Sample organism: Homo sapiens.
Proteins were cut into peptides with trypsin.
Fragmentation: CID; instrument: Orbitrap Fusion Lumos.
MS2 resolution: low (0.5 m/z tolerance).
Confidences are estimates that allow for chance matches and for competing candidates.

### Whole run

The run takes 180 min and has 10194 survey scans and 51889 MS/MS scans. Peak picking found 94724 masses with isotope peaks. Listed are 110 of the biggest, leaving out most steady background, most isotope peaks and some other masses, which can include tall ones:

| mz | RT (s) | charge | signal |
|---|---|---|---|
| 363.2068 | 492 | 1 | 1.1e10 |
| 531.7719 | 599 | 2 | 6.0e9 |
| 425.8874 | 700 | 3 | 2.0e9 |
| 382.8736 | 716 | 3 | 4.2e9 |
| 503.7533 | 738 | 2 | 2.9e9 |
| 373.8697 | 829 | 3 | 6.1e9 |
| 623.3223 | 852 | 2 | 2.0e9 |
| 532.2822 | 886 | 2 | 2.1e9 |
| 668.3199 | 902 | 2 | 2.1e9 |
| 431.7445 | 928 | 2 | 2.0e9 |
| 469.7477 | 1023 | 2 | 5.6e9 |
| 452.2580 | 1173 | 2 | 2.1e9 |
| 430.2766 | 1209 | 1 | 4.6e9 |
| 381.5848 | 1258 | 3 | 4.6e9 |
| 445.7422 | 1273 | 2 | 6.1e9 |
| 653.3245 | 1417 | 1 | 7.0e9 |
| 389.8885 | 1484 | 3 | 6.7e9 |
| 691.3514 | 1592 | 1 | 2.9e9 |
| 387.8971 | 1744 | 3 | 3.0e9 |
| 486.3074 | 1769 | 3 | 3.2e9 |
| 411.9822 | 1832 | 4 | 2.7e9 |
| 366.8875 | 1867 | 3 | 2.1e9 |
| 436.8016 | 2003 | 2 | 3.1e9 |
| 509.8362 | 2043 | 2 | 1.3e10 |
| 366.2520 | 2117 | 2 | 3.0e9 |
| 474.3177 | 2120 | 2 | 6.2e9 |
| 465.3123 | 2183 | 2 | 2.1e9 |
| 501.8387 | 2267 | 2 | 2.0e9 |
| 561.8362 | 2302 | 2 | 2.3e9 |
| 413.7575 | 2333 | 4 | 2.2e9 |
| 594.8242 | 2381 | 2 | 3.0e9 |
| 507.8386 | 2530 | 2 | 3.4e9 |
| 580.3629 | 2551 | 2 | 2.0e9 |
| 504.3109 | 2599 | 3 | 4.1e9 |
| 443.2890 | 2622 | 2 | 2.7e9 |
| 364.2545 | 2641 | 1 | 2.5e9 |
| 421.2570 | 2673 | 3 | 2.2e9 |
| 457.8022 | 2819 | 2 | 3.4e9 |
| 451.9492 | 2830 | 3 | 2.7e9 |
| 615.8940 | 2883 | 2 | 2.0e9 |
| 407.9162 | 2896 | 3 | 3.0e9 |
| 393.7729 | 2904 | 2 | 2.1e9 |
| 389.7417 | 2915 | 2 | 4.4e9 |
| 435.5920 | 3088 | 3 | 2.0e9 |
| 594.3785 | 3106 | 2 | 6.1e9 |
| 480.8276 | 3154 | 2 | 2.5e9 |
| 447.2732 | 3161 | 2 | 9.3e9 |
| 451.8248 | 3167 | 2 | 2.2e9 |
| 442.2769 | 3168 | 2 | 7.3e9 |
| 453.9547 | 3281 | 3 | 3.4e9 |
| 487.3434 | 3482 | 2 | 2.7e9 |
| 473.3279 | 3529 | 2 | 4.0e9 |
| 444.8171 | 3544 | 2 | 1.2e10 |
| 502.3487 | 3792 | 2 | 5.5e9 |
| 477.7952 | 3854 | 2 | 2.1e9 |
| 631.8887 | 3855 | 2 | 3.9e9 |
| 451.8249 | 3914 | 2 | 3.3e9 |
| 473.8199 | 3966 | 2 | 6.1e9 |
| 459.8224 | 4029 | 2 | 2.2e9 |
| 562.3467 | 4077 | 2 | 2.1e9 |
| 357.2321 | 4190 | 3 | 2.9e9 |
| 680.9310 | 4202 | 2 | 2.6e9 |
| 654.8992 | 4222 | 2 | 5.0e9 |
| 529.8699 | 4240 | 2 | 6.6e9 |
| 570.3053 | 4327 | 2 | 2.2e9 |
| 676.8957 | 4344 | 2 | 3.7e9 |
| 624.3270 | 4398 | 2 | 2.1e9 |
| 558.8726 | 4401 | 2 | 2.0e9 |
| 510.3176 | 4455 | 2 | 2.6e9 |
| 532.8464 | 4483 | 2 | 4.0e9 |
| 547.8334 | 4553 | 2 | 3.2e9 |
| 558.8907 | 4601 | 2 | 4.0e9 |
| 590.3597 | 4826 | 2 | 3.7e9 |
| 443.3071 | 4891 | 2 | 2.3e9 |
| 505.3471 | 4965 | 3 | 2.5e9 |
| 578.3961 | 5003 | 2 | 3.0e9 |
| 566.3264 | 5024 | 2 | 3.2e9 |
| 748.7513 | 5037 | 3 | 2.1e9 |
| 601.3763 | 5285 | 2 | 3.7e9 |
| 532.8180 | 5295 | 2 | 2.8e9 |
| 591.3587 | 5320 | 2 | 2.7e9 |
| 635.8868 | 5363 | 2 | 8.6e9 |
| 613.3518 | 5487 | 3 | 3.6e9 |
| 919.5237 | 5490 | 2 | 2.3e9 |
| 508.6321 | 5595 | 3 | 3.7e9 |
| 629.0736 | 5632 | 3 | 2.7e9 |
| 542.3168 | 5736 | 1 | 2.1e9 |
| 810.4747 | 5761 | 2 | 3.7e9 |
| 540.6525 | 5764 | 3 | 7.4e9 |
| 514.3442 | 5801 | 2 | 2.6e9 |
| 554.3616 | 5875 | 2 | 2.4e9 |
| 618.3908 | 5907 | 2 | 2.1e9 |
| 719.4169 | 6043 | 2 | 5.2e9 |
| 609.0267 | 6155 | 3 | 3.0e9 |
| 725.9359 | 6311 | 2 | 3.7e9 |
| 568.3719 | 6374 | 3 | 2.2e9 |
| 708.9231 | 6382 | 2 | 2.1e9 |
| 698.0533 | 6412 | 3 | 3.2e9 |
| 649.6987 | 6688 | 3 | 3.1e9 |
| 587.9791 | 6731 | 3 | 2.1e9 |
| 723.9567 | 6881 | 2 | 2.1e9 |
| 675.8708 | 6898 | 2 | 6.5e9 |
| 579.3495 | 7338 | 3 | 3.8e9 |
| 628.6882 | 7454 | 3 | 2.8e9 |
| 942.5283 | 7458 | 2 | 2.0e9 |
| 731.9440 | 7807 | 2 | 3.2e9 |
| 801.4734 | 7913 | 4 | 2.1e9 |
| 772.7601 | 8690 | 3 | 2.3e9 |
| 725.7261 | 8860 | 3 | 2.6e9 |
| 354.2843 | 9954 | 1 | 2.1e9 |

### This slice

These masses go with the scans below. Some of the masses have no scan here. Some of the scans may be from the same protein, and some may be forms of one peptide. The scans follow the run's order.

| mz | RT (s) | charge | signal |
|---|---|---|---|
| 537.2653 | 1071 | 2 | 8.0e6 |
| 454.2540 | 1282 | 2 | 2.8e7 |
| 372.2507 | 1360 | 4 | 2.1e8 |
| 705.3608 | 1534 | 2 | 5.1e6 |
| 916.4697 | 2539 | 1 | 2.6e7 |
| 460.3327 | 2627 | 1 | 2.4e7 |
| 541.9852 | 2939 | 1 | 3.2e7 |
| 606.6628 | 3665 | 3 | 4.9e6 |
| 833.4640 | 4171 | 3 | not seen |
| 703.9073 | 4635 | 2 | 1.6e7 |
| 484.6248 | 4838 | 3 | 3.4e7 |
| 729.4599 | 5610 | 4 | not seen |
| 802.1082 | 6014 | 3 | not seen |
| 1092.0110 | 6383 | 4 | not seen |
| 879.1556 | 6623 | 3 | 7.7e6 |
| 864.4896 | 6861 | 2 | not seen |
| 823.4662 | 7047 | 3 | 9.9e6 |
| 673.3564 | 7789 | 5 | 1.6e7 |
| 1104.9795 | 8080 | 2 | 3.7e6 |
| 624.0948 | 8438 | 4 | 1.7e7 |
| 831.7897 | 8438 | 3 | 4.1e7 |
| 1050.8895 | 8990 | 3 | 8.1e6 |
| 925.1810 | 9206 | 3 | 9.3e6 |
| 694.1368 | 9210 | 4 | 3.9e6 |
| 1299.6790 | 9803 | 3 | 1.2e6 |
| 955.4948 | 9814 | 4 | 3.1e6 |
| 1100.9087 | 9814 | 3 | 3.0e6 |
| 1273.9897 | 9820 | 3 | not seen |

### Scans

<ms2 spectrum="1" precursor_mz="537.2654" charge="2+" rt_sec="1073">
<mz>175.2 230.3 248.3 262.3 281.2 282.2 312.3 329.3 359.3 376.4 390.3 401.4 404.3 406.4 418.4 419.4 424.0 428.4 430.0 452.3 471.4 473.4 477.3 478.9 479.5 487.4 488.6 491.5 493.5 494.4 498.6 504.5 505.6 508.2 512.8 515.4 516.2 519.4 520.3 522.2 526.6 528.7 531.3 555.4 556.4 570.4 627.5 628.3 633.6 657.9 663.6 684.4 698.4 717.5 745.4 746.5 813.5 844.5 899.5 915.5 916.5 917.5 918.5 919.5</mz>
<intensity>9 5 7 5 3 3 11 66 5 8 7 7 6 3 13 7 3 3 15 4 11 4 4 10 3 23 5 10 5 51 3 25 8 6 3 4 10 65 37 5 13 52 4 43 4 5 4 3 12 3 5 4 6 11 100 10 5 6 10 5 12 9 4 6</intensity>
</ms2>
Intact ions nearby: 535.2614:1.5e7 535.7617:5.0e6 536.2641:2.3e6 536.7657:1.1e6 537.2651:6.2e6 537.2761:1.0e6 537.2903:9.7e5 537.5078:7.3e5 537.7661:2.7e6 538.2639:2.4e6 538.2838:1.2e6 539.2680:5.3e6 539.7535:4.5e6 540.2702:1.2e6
Peptide: (tmt)-C(cam)EPEPGR - 0.80
Source protein: TBC1 domain family member 1 (TBC1D1, Q86TI0), if the peptide is right
Peak labels: y1 175.2, y3-NH3 312.3, y3 329.3, b1 390.3, a2 491.5, b2 519.4, prec-H2O(2+) 528.7, y5 555.4, y5 iso1 556.4, y6 684.4, a4 717.5, b4 745.4, b4 iso1 746.5, b6 899.5

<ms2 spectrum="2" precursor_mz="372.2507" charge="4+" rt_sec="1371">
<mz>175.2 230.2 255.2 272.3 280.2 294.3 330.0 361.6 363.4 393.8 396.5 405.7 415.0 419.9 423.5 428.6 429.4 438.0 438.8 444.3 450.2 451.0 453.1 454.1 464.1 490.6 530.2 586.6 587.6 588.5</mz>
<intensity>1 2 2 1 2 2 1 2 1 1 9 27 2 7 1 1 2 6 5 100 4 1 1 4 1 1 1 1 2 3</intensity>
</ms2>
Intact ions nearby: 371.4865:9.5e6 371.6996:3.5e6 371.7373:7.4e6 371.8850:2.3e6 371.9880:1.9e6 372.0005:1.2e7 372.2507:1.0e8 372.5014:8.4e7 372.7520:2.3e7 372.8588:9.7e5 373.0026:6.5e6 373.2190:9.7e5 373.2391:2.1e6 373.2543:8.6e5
Peptide: (tmt)-K(tmt)AGAAK(tmt)PR - 0.99
Source protein: Histone H1.3 (H1-3, P16402)
Peak labels: y2-NH3 255.2, b1(2+) 294.3, b6(3+) or y6-H2O(2+) 405.7, y7(2+) 450.2

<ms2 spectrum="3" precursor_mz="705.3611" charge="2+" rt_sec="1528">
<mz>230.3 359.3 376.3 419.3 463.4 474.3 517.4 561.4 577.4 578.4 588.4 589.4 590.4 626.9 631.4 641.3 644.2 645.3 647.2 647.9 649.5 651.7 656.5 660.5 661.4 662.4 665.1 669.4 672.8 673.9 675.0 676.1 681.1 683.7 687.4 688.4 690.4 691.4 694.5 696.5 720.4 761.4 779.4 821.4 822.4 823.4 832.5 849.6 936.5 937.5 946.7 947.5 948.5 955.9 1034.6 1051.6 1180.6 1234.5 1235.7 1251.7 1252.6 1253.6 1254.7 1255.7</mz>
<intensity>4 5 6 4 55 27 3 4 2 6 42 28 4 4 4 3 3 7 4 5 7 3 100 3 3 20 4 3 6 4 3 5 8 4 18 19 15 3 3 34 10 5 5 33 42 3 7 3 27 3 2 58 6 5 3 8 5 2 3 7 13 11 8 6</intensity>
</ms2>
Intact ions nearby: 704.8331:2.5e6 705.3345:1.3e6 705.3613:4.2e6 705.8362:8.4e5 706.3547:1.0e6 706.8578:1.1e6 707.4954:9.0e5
Peptide: (tmt)-EDSEAADSK(tmt) - 0.99
Source protein: Beta/gamma crystallin domain-containing protein 1 (CRYBG1, Q9Y4K1)
Peak labels: y1 376.3, y2 463.4, b2 474.3, y3 578.4, y4-H2O 631.4, y4 649.5, a4 662.4, b4 690.4, b4 iso1 691.4, prec-H2O(2+) 696.5, y5 720.4, b5 761.4, y6 849.6, y7 936.5, y7 iso1 937.5, b7 947.5, b7 iso1 948.5, y8 1051.6

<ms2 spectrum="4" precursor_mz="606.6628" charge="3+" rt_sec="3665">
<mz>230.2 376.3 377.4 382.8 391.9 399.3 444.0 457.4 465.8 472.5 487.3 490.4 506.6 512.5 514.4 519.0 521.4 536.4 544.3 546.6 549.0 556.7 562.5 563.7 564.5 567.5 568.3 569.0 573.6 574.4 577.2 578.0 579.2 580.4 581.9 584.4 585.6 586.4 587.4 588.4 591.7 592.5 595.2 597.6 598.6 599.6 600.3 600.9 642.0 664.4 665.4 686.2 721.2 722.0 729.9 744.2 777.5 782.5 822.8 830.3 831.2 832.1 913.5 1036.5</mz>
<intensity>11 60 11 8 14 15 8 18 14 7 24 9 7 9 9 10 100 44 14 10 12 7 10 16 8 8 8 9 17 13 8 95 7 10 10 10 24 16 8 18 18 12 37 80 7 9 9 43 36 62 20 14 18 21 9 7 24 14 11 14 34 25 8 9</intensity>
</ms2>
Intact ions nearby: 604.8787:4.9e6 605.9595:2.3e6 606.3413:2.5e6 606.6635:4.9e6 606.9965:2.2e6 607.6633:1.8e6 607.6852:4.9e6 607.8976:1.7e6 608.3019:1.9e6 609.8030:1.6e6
Peptide: (tmt)-NSHTIMQIQC(cam)K(tmt) - 0.99
Source protein: Phosphatidylinositol 4,5-bisphosphate 3-kinase catalytic subunit alpha isoform (PIK3CA, P42336)
Peak labels: y1 376.3, y1 iso1 377.4, b5-H2O(2+) 382.8, b5(2+) 391.9, b6(2+) 457.4, b7-H2O(2+) 512.5, y6(2+) 519.0, b7(2+) 521.4, y2 536.4, b3 568.3, b8-H2O(2+) 569.0, b8(2+) 578.0, prec-H2O(3+) 600.9, b9(2+) 642.0, y3 664.4, y3 iso1 665.4, b10(2+) 722.0, y4 777.5, b5 782.5, b6 913.5, y6 1036.5

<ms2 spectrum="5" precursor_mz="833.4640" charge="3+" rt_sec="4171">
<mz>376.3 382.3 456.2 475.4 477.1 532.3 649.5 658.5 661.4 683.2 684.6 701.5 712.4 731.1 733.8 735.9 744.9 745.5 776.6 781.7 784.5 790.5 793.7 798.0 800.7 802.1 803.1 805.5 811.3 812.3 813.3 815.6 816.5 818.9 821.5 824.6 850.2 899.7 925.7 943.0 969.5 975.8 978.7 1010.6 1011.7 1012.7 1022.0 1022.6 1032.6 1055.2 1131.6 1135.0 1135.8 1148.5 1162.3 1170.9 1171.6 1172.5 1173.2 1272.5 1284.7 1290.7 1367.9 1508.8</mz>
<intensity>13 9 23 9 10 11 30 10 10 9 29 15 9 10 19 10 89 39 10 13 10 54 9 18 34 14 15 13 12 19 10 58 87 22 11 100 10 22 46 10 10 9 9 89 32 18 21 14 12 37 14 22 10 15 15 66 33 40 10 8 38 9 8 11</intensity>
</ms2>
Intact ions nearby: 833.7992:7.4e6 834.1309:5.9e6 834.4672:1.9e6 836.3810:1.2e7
Peptide: (tmt)-C(cam)SATPSAQVK(tmt)PIVSASPPSR - 0.99
Source protein: RNA-binding protein 33 (RBM33, Q96EV2)
Peak labels: y4 456.2, b4 649.5, y11(2+) 684.6, y7 701.5, b10(2+) 744.9, b11-H2O(2+) 784.5, b11(2+) 793.7, y13(2+) 798.0, y8 800.7, a6 805.5, b6-H2O 815.6, b12(2+) 850.2, b13(2+) 899.7, y16(2+) 925.7, b14(2+) 943.0, b15(2+) 978.7, y10 1010.6, b8 1032.6, y19(2+) 1055.2, b9 1131.6, y11 1367.9

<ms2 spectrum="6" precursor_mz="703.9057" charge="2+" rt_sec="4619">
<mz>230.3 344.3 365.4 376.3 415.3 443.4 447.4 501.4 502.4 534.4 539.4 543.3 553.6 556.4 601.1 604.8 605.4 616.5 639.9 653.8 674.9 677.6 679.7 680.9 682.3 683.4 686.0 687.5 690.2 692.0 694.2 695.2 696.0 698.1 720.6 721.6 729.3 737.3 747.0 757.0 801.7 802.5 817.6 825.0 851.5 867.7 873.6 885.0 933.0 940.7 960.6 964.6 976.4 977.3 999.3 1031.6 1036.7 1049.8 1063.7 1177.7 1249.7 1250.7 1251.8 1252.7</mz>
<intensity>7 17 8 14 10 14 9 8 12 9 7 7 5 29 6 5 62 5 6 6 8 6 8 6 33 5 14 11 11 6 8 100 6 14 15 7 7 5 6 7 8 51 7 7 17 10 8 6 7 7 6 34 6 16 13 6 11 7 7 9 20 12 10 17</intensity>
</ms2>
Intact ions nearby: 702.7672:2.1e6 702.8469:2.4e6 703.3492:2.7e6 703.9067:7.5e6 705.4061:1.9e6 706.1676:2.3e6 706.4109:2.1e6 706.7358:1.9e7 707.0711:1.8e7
Peptide: (tmt)-NVLMDASAK(tmt) - 0.99
Source protein: E3 ubiquitin-protein ligase HERC2 (HERC2, O95714)
Peak labels: b1 344.3, y1 376.3, a2 415.3, b2 443.4, y2 447.4, y3 534.4, b3-NH3 539.4, b3 556.4, y4 605.4, b4 687.5, prec-H2O(2+) 695.2, y5 720.6, y5 iso1 721.6, b5 802.5, y6 851.5, b6 873.6, b7 960.6, y7 964.6, b8 1031.6, y8 1063.7

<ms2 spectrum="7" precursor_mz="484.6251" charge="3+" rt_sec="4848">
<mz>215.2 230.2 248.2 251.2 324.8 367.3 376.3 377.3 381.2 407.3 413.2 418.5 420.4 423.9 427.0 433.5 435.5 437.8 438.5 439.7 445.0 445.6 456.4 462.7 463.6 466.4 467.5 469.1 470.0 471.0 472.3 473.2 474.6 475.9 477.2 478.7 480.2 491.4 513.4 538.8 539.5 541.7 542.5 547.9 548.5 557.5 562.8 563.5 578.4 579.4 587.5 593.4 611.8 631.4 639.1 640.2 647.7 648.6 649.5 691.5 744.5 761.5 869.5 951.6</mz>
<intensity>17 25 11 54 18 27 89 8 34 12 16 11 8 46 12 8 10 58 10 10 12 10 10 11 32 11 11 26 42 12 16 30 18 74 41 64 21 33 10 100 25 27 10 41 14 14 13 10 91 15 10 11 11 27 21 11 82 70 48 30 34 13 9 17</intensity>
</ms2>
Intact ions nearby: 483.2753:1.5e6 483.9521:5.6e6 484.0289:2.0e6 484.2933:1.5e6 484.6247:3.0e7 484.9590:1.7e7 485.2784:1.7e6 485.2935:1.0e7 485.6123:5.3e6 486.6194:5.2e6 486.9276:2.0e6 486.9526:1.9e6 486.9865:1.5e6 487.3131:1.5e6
Peptide: (tmt)-RDFLLSDK(tmt) - 0.99
Source protein: Adhesion G-protein coupled receptor G1 (ADGRG1, Q9Y653)
Peak labels: b2(2+) 251.2, b3(2+) 324.8, y1 376.3, y1 iso1 377.3, b4(2+) 381.2, b5(2+) 437.8, b6-H2O(2+) 472.3, prec-H2O(3+) 478.7, y2 491.4, b7(2+) 538.8, y3 578.4, y3 iso1 579.4, b3-NH3 631.4, y4 691.5, b4 761.5, y6 951.6

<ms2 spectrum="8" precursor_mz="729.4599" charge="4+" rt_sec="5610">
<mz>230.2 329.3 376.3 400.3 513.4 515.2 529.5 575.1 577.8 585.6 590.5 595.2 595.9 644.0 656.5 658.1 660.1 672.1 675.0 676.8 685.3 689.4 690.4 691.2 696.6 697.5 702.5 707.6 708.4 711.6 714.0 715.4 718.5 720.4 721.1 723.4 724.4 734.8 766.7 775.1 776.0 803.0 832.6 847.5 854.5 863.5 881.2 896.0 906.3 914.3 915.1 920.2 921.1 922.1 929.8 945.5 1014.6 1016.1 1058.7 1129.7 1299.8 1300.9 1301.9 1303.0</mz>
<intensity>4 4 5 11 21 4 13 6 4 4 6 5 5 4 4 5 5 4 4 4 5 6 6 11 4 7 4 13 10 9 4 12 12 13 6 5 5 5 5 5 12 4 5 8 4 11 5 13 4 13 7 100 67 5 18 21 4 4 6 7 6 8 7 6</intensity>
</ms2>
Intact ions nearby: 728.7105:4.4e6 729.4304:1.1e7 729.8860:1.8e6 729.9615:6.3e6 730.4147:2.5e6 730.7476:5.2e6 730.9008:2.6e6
Peptide: (tmt)-LK(tmt)K(tmt)PPTDEELK(tmt)ETIK(tmt) - 0.99
Source protein: Protein DEK (DEK, P35659)
Peak labels: y1 376.3, b3(2+) 529.5, y3 590.5, y7(2+) 660.1, y4-NH3 702.5, y8-H2O(2+) 715.4, y8(2+) 724.4, b12(3+) 776.0, y10(2+) 832.6, b14(3+) 847.5, b9(2+) 863.5, y11(2+) 881.2, b10(2+) 920.2, y12(2+) 929.8, y5-H2O 1058.7

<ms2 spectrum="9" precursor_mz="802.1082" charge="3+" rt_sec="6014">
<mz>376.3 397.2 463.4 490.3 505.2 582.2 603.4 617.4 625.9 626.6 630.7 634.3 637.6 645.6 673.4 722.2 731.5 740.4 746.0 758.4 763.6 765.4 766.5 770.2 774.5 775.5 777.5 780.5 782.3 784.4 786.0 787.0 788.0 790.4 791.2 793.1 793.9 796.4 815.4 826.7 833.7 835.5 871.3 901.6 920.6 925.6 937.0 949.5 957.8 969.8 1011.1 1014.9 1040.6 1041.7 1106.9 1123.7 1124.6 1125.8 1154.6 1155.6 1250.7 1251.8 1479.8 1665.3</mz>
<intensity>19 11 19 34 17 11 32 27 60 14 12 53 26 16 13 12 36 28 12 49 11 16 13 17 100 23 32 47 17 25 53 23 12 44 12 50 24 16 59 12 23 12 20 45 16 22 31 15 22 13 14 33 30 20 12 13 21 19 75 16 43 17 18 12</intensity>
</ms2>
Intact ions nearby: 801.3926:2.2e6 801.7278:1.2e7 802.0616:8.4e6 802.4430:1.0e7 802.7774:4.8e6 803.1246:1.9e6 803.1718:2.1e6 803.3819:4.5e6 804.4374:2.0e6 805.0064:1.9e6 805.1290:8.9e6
Peptide: (tmt)-GIGMGLGPGGQPIDANHLNK(tmt) - 0.99
Source protein: Heterogeneous nuclear ribonucleoprotein M (HNRNPM, P52272)
Peak labels: y1 376.3, y6(2+) 463.4, y2 490.3, y3 603.4, a5 or b12-H2O(2+) 617.4, b12(2+) 626.6, b14-H2O(2+) 731.5, y4 or b14(2+) 740.4, b6 758.4, prec-H2O(3+) 796.4, b7 815.4, b17(2+) 901.6, y6 925.6, b19(2+) 1014.9, y7 1040.6, y7 iso1 1041.7, b11 1154.6, b11 iso1 1155.6, y9 1250.7, b14 1479.8

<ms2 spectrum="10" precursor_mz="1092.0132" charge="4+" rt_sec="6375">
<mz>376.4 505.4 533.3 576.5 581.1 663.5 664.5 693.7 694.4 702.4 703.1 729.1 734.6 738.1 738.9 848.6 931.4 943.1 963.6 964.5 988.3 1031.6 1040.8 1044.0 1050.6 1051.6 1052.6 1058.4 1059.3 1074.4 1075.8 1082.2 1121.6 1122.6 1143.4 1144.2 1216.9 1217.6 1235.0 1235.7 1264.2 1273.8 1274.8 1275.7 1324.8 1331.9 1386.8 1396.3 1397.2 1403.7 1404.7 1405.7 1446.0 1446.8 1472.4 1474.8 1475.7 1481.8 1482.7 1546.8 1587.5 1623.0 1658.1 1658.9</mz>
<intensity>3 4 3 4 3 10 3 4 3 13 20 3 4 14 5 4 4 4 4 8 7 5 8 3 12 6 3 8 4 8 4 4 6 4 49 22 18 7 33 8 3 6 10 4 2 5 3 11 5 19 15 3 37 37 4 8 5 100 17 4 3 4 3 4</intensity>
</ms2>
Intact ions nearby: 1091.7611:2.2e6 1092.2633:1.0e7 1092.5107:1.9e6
Peptide: (tmt)-STDSPGADAELPESAARDDAVFDDEVAPNAASDNASAEK(tmt) via the M+1 peak - 0.35 or (tmt)-STDSPGADAELPESAAR(cit)DDAVFDDEVAPNAASDNASAEK(tmt) - 0.15
Source protein: Beta/gamma crystallin domain-containing protein 1 (CRYBG1, Q9Y4K1), if the peptide is right
Peak labels for the leading candidate: y1 376.4, b3 533.3, y3 576.5, y4 663.5, y4 iso1 664.5, y12(2+) 702.4, y5 734.6, y13(2+) 738.1, y6 848.6, b17(2+) 943.1, y7 963.6, b9 1031.6, y18(2+) 1040.8, y8 1050.6, y8 iso1 1051.6, b19(2+) 1058.4, y9 1121.6, y9 iso1 1122.6, b21(2+) 1143.4, b22(2+) or y34(3+) 1216.9, b11 1273.8, b24(2+) 1331.9, b25(2+) 1396.3, y12 1403.7, y12 iso1 1404.7, b26(2+) 1446.0, y13 1474.8, y13 iso1 1475.7

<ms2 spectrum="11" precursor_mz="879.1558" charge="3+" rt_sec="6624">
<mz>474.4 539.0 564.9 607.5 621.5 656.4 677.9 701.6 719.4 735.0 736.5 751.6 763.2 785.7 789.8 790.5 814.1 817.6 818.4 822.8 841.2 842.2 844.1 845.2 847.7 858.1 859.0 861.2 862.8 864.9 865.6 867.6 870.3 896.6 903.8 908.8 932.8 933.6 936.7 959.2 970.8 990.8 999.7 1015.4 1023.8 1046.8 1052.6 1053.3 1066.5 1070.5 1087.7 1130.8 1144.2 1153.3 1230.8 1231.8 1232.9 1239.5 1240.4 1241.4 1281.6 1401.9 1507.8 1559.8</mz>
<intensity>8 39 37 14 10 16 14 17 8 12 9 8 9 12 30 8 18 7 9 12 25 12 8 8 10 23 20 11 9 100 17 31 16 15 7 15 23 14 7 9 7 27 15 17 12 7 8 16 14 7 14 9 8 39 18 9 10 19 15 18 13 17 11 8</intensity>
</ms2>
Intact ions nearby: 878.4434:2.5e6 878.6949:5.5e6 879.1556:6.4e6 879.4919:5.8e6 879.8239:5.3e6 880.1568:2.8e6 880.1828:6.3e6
Peptide: (tmt)-TPLDK(tmt)DLINTGIC(cam)ESSGK(tmt) - 0.99
Source protein: E3 ubiquitin-protein ligase HERC2 (HERC2, O95714)
Peak labels: b6(2+) 564.9, y4 607.5, b7(2+) 621.5, b4 656.4, b8(2+) 677.9, y5-NH3 719.4, b9(2+) 735.0, y5 736.5, b10(2+) 785.7, b11(2+) 814.1, y6 896.6, y14(2+) 990.8, b14(2+) 1015.4, y8 1066.5, b17(2+) 1130.8, y17(2+) 1153.3, y10 1281.6, y12 1507.8

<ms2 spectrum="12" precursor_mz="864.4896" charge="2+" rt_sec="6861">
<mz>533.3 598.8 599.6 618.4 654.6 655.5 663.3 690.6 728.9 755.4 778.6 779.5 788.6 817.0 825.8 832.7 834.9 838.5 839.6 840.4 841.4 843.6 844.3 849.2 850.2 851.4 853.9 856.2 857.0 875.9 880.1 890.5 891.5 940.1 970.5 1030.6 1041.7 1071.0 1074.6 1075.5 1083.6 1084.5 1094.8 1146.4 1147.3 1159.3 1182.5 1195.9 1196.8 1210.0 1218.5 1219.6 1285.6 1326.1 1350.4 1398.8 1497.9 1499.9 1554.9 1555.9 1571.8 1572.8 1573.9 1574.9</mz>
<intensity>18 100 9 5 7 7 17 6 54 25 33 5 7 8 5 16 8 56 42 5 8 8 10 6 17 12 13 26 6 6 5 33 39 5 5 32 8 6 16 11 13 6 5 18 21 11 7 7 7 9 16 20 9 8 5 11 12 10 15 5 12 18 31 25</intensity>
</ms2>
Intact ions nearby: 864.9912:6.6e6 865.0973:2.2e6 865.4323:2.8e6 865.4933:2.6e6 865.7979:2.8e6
Peptide: (ac)-MVMEK(tmt)PSPLLVGR - 0.99
Source protein: Ras GTPase-activating protein-binding protein 1 (G3BP1, Q13283) (or a close relative)
Peak labels: b4 533.3, y9(2+) 598.8, y6 654.6, y10(2+) 663.3, y11(2+) 728.9, y8 838.5, b5 890.5, b6-NH3 970.5, b7 1074.6, b7 iso1 1075.5, y9 1195.9, y12 1554.9, y12 iso1 1555.9

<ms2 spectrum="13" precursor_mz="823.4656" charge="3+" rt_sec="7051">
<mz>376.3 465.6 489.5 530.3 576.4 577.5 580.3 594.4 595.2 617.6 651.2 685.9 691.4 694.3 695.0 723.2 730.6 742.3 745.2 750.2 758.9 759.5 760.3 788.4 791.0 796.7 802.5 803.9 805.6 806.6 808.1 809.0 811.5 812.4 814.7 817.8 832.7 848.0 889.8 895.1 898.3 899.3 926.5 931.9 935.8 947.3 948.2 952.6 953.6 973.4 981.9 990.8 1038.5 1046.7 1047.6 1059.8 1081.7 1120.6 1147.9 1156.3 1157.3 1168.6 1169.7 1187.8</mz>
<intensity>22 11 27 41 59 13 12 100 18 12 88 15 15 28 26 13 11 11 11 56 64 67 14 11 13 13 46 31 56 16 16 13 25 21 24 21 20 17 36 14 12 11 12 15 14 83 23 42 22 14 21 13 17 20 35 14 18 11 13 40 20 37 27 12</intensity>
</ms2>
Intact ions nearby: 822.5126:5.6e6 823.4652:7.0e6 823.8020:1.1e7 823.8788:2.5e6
Peptide: (tmt)-K(tmt)ETLEQLSEFNDSLK(tmt) - 0.99
Source protein: Protein LZIC (LZIC, Q8WZA0)
Peak labels: y1 376.3, y2 489.5, b5(2+) 530.3, y3 576.4, y3 iso1 577.5, b6(2+) 594.4, b7(2+) 651.2, y4 691.4, b9-H2O(2+) 750.2, b9(2+) 758.9, y5 805.6, y5 iso1 806.6, b10(2+) 832.7, b11(2+) 889.8, b12(2+) 947.3, y6 952.6, y6 iso1 953.6, b13(2+) 990.8, b5 1059.8, y7 1081.7, y8 1168.6, y8 iso1 1169.7, b6 1187.8

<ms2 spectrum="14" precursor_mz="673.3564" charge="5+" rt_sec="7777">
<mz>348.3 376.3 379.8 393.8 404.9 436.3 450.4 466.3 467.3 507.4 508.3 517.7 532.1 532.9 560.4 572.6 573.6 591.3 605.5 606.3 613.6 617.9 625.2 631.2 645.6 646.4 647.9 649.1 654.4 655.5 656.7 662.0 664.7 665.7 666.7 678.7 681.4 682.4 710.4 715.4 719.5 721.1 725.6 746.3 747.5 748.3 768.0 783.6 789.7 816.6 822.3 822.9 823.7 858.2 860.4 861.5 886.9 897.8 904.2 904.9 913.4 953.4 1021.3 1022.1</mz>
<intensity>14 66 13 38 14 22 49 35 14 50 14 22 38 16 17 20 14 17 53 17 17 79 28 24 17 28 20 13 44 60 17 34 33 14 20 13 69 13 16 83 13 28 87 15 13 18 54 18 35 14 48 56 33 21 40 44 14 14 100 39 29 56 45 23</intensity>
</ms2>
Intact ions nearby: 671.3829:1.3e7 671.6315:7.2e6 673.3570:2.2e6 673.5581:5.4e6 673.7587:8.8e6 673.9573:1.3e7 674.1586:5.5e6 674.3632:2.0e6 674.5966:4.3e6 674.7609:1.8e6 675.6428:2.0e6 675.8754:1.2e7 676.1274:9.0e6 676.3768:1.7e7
Peptide: (tmt)-VHC(cam)C(cam)LYFIPATGHSLRPLDIEFMK(tmt) - 0.99
Source protein: Septin-9 (SEPTIN9, Q9UHD8)
Peak labels: y1 376.3, b4(2+) 393.8, b5(2+) 450.4, b2 466.3, b2 iso1 467.3, y2 507.4, y2 iso1 508.3, b6(2+) 532.1, y12(3+) 572.6, b7(2+) 605.5, y14(3+) or b14(3+) 625.2, y3 654.4, b8(2+) 662.0, y16(3+) 681.4, b9(2+) 710.4, y18(3+) 768.0, y4 783.6, y11(2+) 789.7, y19(3+) 822.3, y12(2+) 858.2, y13(2+) 886.9, y21(3+) 913.4, y16(2+) 1021.3

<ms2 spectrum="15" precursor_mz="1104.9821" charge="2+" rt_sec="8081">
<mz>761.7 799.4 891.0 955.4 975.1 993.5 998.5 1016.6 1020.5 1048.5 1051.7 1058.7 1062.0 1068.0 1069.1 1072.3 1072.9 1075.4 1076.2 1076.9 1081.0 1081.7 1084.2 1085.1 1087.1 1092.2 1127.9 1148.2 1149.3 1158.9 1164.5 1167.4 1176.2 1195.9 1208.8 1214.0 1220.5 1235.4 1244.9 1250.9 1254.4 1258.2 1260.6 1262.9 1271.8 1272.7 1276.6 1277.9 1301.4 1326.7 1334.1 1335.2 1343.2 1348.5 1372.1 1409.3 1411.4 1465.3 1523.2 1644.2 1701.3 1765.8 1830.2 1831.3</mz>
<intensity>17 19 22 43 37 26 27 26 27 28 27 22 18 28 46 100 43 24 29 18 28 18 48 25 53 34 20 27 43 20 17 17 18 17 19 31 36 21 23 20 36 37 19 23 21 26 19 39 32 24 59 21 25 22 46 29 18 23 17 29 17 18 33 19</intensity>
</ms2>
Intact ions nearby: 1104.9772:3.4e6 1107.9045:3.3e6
Peptide: no confident match

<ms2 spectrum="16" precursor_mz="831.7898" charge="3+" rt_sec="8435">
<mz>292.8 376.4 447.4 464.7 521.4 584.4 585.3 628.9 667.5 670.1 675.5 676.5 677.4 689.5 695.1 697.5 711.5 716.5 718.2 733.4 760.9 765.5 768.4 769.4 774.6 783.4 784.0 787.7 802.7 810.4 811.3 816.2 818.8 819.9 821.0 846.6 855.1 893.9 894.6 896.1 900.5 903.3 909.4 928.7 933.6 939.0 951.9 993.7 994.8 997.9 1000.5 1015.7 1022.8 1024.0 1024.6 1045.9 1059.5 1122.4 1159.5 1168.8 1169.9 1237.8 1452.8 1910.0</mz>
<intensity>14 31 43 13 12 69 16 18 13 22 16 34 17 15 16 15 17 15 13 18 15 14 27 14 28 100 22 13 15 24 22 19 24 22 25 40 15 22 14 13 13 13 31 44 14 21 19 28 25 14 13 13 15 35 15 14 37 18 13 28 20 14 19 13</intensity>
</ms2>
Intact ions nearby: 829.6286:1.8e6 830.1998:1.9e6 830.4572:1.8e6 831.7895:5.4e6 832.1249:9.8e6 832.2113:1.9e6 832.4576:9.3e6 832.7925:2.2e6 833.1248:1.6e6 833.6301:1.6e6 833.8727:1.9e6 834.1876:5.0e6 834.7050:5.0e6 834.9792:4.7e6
Peptide: (tmt)-AYLVGLFEDTNLC(cam)AIHAK(tmt) - 0.99
Source protein: Histone H3.3 (H3-3A, P84243) (or a close relative)
Peak labels: y3(2+) 292.8, y1 376.4, y2 447.4, y7(2+) 521.4, y3 584.4, y3 iso1 585.3, y9(2+) 628.9, b10(2+) 670.1, b4 676.5, b4 iso1 677.4, y4 697.5, b11-H2O(2+) 718.2, b5 733.4, y5 768.4, y5 iso1 769.4, b12-H2O(2+) 774.6, b12(2+) 783.4, b6 846.6, y14-H2O(2+) 900.5, y14(2+) 909.4, y6 928.7, b7 993.7, b16(2+) 1024.0, b17(2+) 1059.5, b9 1237.8, b11 1452.8, b15 1910.0

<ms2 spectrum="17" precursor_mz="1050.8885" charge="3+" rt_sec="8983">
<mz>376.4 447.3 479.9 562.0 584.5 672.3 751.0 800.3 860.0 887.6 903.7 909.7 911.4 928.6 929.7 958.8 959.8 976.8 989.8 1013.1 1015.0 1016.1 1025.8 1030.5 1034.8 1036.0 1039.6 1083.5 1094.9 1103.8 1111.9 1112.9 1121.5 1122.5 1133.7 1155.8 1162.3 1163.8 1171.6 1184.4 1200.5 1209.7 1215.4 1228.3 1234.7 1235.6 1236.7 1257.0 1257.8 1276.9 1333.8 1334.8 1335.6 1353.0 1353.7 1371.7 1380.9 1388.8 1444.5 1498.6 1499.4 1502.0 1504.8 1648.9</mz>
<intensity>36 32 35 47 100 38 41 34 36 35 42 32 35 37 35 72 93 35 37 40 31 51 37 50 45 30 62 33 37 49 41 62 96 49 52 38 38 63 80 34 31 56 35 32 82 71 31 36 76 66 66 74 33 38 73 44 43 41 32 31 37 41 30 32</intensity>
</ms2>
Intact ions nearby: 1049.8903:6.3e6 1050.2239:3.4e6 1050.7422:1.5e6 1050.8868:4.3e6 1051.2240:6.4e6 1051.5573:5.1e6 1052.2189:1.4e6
Against scan 16, this peptide measures about 657.30 Da heavier. Shared peaks include that scan's y1, y2, y3, y6 and y14(2+). Moved by the same mass, divided by the ion's charge: scan 16's b4 to 1333.8 (b10 here), b16(2+) to 1353.0 (b22(2+) here).
Peptide: (tmt)-LQEASEAYLVGLFEDTNLC(cam)AIHAK(tmt) - 0.99
Source protein: Histone H3.3 (H3-3A, P84243) (or a close relative)
Peak labels: y1 376.4, y2 447.3, y3 584.5, b6 887.6, y14(2+) 909.7, y6 928.6, y8 1155.8, b9 1234.7, b9 iso1 1235.6, b10 1333.8, b22(2+) 1353.0, y10 1371.7

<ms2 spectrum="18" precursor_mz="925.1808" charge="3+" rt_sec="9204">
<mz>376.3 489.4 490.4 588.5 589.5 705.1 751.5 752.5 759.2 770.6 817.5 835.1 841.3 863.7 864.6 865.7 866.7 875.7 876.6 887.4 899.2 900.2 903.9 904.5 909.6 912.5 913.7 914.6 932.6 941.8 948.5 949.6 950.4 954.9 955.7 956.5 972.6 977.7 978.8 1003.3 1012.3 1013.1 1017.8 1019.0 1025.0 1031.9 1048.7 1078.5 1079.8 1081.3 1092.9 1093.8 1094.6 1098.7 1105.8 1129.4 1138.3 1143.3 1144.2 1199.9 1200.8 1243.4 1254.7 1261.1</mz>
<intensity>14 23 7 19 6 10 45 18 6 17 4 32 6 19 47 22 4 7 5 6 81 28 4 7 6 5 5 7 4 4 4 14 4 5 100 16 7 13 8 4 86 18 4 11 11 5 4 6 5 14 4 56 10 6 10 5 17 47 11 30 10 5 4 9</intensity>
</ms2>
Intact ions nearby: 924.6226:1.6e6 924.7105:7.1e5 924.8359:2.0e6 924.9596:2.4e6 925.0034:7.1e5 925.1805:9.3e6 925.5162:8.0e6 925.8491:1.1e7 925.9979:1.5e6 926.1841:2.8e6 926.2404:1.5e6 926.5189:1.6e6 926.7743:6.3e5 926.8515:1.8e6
Peptide: (tmt)-DK(tmt)DDELSFMEGAIIYVIK(tmt) - 0.99
Source protein: Abl interactor 1 (ABI1, Q8IZP0)
Peak labels: y1 376.3, y2 489.4, y2 iso1 490.4, y3 588.5, y3 iso1 589.5, b8(2+) 705.1, y4 751.5, y4 iso1 752.5, b9(2+) 770.6, b3 817.5, b10(2+) 835.1, b11(2+) 863.7, y5 864.6, y5 iso1 865.7, b12(2+) 899.2, a4 904.5, y14-H2O(2+) 912.5, b4 932.6, b13(2+) 955.7, y6 977.7, y6 iso1 978.8, b14(2+) 1012.3, y7 1048.7, b15(2+) 1093.8, y8 1105.8, b16(2+) 1143.3, b17(2+) 1199.9

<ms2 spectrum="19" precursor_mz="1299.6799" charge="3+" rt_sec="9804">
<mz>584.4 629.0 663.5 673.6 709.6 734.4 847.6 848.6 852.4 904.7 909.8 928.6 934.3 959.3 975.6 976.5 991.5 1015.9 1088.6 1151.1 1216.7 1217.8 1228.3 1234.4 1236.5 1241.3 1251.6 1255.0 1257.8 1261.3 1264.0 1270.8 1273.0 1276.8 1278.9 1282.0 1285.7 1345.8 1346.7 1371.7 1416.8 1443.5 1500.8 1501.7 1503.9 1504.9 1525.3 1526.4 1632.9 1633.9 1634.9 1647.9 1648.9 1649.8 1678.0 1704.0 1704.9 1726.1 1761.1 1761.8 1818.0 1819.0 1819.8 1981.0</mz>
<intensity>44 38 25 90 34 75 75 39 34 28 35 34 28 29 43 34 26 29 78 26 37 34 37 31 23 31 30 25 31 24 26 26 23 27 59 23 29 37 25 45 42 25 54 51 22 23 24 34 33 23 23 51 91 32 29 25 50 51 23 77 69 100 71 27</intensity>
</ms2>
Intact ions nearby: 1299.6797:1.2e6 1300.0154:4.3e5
Peptide: (tmt)-FQSAAIGALQEASEAYLVGLFEDTN(deam)LC(cam)AIHAK(tmt) - 0.50 or (tmt)-FQSAAIGALQEASEAYLVGLFEDTNLC(cam)AIHAK(tmt) via the M+1 peak - 0.25
Source protein: Histone H3.3 (H3-3A, P84243), if the peptide is right
Peak labels for the leading candidate: y3 584.4, b4 663.5, b5 734.4, b6 847.6, b6 iso1 848.6, b7 904.7, y6 928.6, b16(2+) 934.3, b8 975.6, y16(2+) 1015.9, b9 1088.6, b10 1216.7, b10 iso1 1217.8, y20(2+) 1241.3, y9 1257.8, y21(2+) 1276.8, b11 1345.8, b11 iso1 1346.7, b12 1416.8, b13 1503.9, b13 iso1 1504.9, b14 1632.9, b14 iso1 1633.9, y12 1648.9, y12 iso1 1649.8, b15 1704.0, b30(2+) 1726.1, y31(2+) 1761.1, y13 or b31(2+) 1761.8, y14 1819.0, y14 iso1 1819.8

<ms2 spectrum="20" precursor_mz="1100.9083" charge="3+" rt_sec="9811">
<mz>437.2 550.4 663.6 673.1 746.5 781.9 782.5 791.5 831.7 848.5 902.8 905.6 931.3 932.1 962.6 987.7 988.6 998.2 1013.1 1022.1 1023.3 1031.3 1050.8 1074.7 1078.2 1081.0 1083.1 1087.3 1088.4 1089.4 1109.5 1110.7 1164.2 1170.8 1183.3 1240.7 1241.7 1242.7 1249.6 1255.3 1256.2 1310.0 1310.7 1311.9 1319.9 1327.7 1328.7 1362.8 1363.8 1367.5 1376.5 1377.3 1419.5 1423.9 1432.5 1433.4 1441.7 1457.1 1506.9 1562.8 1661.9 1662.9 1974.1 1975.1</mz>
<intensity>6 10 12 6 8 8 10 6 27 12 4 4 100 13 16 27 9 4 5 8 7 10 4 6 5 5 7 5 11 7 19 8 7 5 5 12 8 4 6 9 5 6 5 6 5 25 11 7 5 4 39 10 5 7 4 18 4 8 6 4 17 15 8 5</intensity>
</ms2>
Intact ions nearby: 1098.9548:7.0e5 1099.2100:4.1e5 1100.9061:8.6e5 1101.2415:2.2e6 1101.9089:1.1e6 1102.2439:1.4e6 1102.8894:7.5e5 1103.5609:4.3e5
Peptide: (tmt)-GIGTVTFEQSIEAVQAISMFNGQLLFDR - 0.99
Source protein: Heterogeneous nuclear ribonucleoprotein M (HNRNPM, P52272)
Peak labels: y3 437.2, y4 550.4, y5 663.6, y6 791.5, b14(2+) 831.7, y7 848.5, b16(2+) 931.3, y8 962.6, b17(2+) 987.7, b18-H2O(2+) 1022.1, b18(2+) 1031.3, y9 1109.5, y9 iso1 1110.7, y10 1240.7, y10 iso1 1241.7, b10 1249.6, b23(2+) 1319.9, y11 1327.7, y11 iso1 1328.7, b11 1362.8, b11 iso1 1363.8, b24-H2O(2+) 1367.5, b24(2+) 1376.5, b13 1562.8, b14 1661.9, b14 iso1 1662.9, b17 1974.1, b17 iso1 1975.1

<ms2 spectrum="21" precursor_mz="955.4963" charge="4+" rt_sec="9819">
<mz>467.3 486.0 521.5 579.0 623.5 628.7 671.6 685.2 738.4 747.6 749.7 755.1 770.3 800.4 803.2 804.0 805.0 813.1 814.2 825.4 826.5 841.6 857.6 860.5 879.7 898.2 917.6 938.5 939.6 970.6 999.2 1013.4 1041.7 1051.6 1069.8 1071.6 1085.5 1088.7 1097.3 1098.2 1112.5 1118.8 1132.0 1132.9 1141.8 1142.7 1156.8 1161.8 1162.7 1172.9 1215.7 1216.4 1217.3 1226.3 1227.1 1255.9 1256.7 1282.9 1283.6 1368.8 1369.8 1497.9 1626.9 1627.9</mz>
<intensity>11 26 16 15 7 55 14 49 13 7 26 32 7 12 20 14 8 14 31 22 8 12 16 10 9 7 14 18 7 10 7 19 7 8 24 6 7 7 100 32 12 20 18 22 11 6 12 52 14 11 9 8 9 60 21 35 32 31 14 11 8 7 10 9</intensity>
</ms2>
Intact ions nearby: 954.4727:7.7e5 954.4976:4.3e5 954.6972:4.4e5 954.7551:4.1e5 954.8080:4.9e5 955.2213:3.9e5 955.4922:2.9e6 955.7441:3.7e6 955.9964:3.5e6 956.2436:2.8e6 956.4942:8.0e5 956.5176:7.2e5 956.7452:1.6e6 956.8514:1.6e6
Peptide: (tmt)-AASLVEGLADVLEEPGMLLGSPAGSSSILSDGVYER - 0.99
Source protein: Zinc finger and SCAN domain-containing protein 18 (ZSCAN18, Q8TBC5)
Peak labels: y3 467.3, b8(2+) 486.0, b9(2+) 521.5, b10(2+) 579.0, y5 623.5, b11(2+) 628.7, b5 671.6, b12(2+) or y13(2+) 685.2, y6 738.4, b13(2+) 749.7, b6 800.4, y16(2+) 813.1, b14(2+) 814.2, y7 825.4, y7 iso1 826.5, y17(2+) 841.6, b7 857.6, y18(2+) 898.2, y8 938.5, y8 iso1 939.6, b8 970.6, b18(2+) 1013.4, b9 1041.7, y9 1051.6, b19(2+) 1069.8, y22(2+) 1097.3, b21-H2O(2+) 1132.9, b21(2+) 1141.8, b10 1156.8, y23(2+) 1161.8, y24(2+) 1226.3, b11 1255.9, b11 iso1 1256.7, y25(2+) 1282.9, b12 1368.8, b14 1626.9, b14 iso1 1627.9

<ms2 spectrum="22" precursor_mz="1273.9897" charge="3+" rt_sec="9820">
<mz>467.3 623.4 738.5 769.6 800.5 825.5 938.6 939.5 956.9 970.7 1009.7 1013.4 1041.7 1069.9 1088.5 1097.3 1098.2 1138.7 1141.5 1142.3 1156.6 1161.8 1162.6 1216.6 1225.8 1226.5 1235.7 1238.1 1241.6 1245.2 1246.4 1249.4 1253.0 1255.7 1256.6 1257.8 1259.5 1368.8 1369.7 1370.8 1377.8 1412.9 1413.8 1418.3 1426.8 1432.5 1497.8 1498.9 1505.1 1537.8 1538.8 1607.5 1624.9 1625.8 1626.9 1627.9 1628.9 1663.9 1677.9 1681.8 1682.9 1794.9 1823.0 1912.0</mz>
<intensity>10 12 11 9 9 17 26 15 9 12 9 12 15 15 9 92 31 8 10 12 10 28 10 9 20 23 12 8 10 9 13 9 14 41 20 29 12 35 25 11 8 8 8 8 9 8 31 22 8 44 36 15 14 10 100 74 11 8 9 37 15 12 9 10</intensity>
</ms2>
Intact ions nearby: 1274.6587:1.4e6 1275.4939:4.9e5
Peptide: (tmt)-AASLVEGLADVLEEPGMLLGSPAGSSSILSDGVYER via the M+1 peak - 0.99
Source protein: Zinc finger and SCAN domain-containing protein 18 (ZSCAN18, Q8TBC5)
Peak labels: y3 467.3, y5 623.4, y6 738.5, y15(2+) 769.6, b6 800.5, y7 825.5, y8 938.6, y8 iso1 939.5, b8 970.7, b18(2+) 1013.4, b9 1041.7, b19(2+) 1069.9, y22(2+) 1097.3, y10 1138.7, b10 1156.6, y23(2+) 1161.8, b23-H2O(2+) 1216.6, b23(2+) or y11 1225.8, y24(2+) 1226.5, b24-H2O(2+) 1245.2, b11 1255.7, b11 iso1 1256.6, b12 1368.8, b28-H2O(2+) 1432.5, b13 or b29(2+) 1497.8, y15 1537.8, y15 iso1 1538.8, y16 1624.9, y16 iso1 1625.8, b14 1626.9, b14 iso1 1627.9, y17 1681.8, y17 iso1 1682.9, y18 1794.9, b35(2+) 1823.0, b17 1912.0

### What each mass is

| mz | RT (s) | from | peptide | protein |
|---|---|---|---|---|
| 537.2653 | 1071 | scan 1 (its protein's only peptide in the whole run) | (tmt)-C(cam)EPEPGR (uncertain) | TBC1D1, if the peptide is right (rests on one peptide) |
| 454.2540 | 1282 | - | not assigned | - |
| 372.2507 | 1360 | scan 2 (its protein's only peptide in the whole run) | (tmt)-K(tmt)AGAAK(tmt)PR | H1-3 (rests on one peptide) |
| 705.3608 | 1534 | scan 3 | (tmt)-EDSEAADSK(tmt) | CRYBG1 |
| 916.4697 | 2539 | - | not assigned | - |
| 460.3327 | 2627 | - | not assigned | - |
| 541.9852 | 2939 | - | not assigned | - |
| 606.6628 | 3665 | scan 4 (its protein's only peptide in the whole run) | (tmt)-NSHTIMQIQC(cam)K(tmt) | PIK3CA (rests on one peptide) |
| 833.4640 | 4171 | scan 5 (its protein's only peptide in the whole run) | (tmt)-C(cam)SATPSAQVK(tmt)PIVSASPPSR | RBM33 (rests on one peptide) |
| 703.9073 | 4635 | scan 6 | (tmt)-NVLMDASAK(tmt) | HERC2 |
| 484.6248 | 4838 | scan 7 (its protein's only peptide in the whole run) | (tmt)-RDFLLSDK(tmt) | ADGRG1 (rests on one peptide) |
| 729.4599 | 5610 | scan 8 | (tmt)-LK(tmt)K(tmt)PPTDEELK(tmt)ETIK(tmt) | DEK |
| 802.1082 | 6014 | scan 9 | (tmt)-GIGMGLGPGGQPIDANHLNK(tmt) | HNRNPM |
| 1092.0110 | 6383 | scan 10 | (tmt)-STDSPGADAELPESAARDDAVFDDEVAPNAASDNASAEK(tmt) via the M+1 peak (only a guess) | CRYBG1, if the peptide is right |
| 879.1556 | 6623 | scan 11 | (tmt)-TPLDK(tmt)DLINTGIC(cam)ESSGK(tmt) | HERC2 |
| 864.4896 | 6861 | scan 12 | (ac)-MVMEK(tmt)PSPLLVGR | G3BP1 (or a close relative) |
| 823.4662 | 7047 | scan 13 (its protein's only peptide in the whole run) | (tmt)-K(tmt)ETLEQLSEFNDSLK(tmt) | LZIC (rests on one peptide) |
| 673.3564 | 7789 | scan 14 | (tmt)-VHC(cam)C(cam)LYFIPATGHSLRPLDIEFMK(tmt) | SEPTIN9 |
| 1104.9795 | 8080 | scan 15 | not assigned | - |
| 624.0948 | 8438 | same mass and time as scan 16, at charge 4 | (tmt)-AYLVGLFEDTNLC(cam)AIHAK(tmt) | H3-3A (or a close relative) |
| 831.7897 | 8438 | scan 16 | (tmt)-AYLVGLFEDTNLC(cam)AIHAK(tmt) | H3-3A (or a close relative) |
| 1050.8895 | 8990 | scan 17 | (tmt)-LQEASEAYLVGLFEDTNLC(cam)AIHAK(tmt) | H3-3A (or a close relative) |
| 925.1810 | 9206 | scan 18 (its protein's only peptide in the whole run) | (tmt)-DK(tmt)DDELSFMEGAIIYVIK(tmt) | ABI1 (rests on one peptide) |
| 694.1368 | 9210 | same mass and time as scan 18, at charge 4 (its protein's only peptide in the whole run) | (tmt)-DK(tmt)DDELSFMEGAIIYVIK(tmt) | ABI1 (rests on one peptide) |
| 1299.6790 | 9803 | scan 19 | (tmt)-FQSAAIGALQEASEAYLVGLFEDTN(deam)LC(cam)AIHAK(tmt) (only a guess) | H3-3A, if the peptide is right |
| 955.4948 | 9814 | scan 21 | (tmt)-AASLVEGLADVLEEPGMLLGSPAGSSSILSDGVYER | ZSCAN18 |
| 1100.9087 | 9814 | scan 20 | (tmt)-GIGTVTFEQSIEAVQAISMFNGQLLFDR | HNRNPM |
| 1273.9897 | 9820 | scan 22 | (tmt)-AASLVEGLADVLEEPGMLLGSPAGSSSILSDGVYER via the M+1 peak | ZSCAN18 |

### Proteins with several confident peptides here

- Scans 6 and 11: 2 peptides of E3 ubiquitin-protein ligase HERC2 (HERC2, O95714). These scans cover residues 986-1003 and 1745-1753 of its 4834 residues.
- Scans 9 and 20: 2 peptides of Heterogeneous nuclear ribonucleoprotein M (HNRNPM, P52272). These scans cover residues 245-272 and 303-322 of its 730 residues.
- Scans 16 and 17: 2 peptides of Histone H3.3 (H3-3A, P84243). These scans cover residues 93-116 of its 136 residues. Each could also come from a close relative. Scan 19 may belong here too.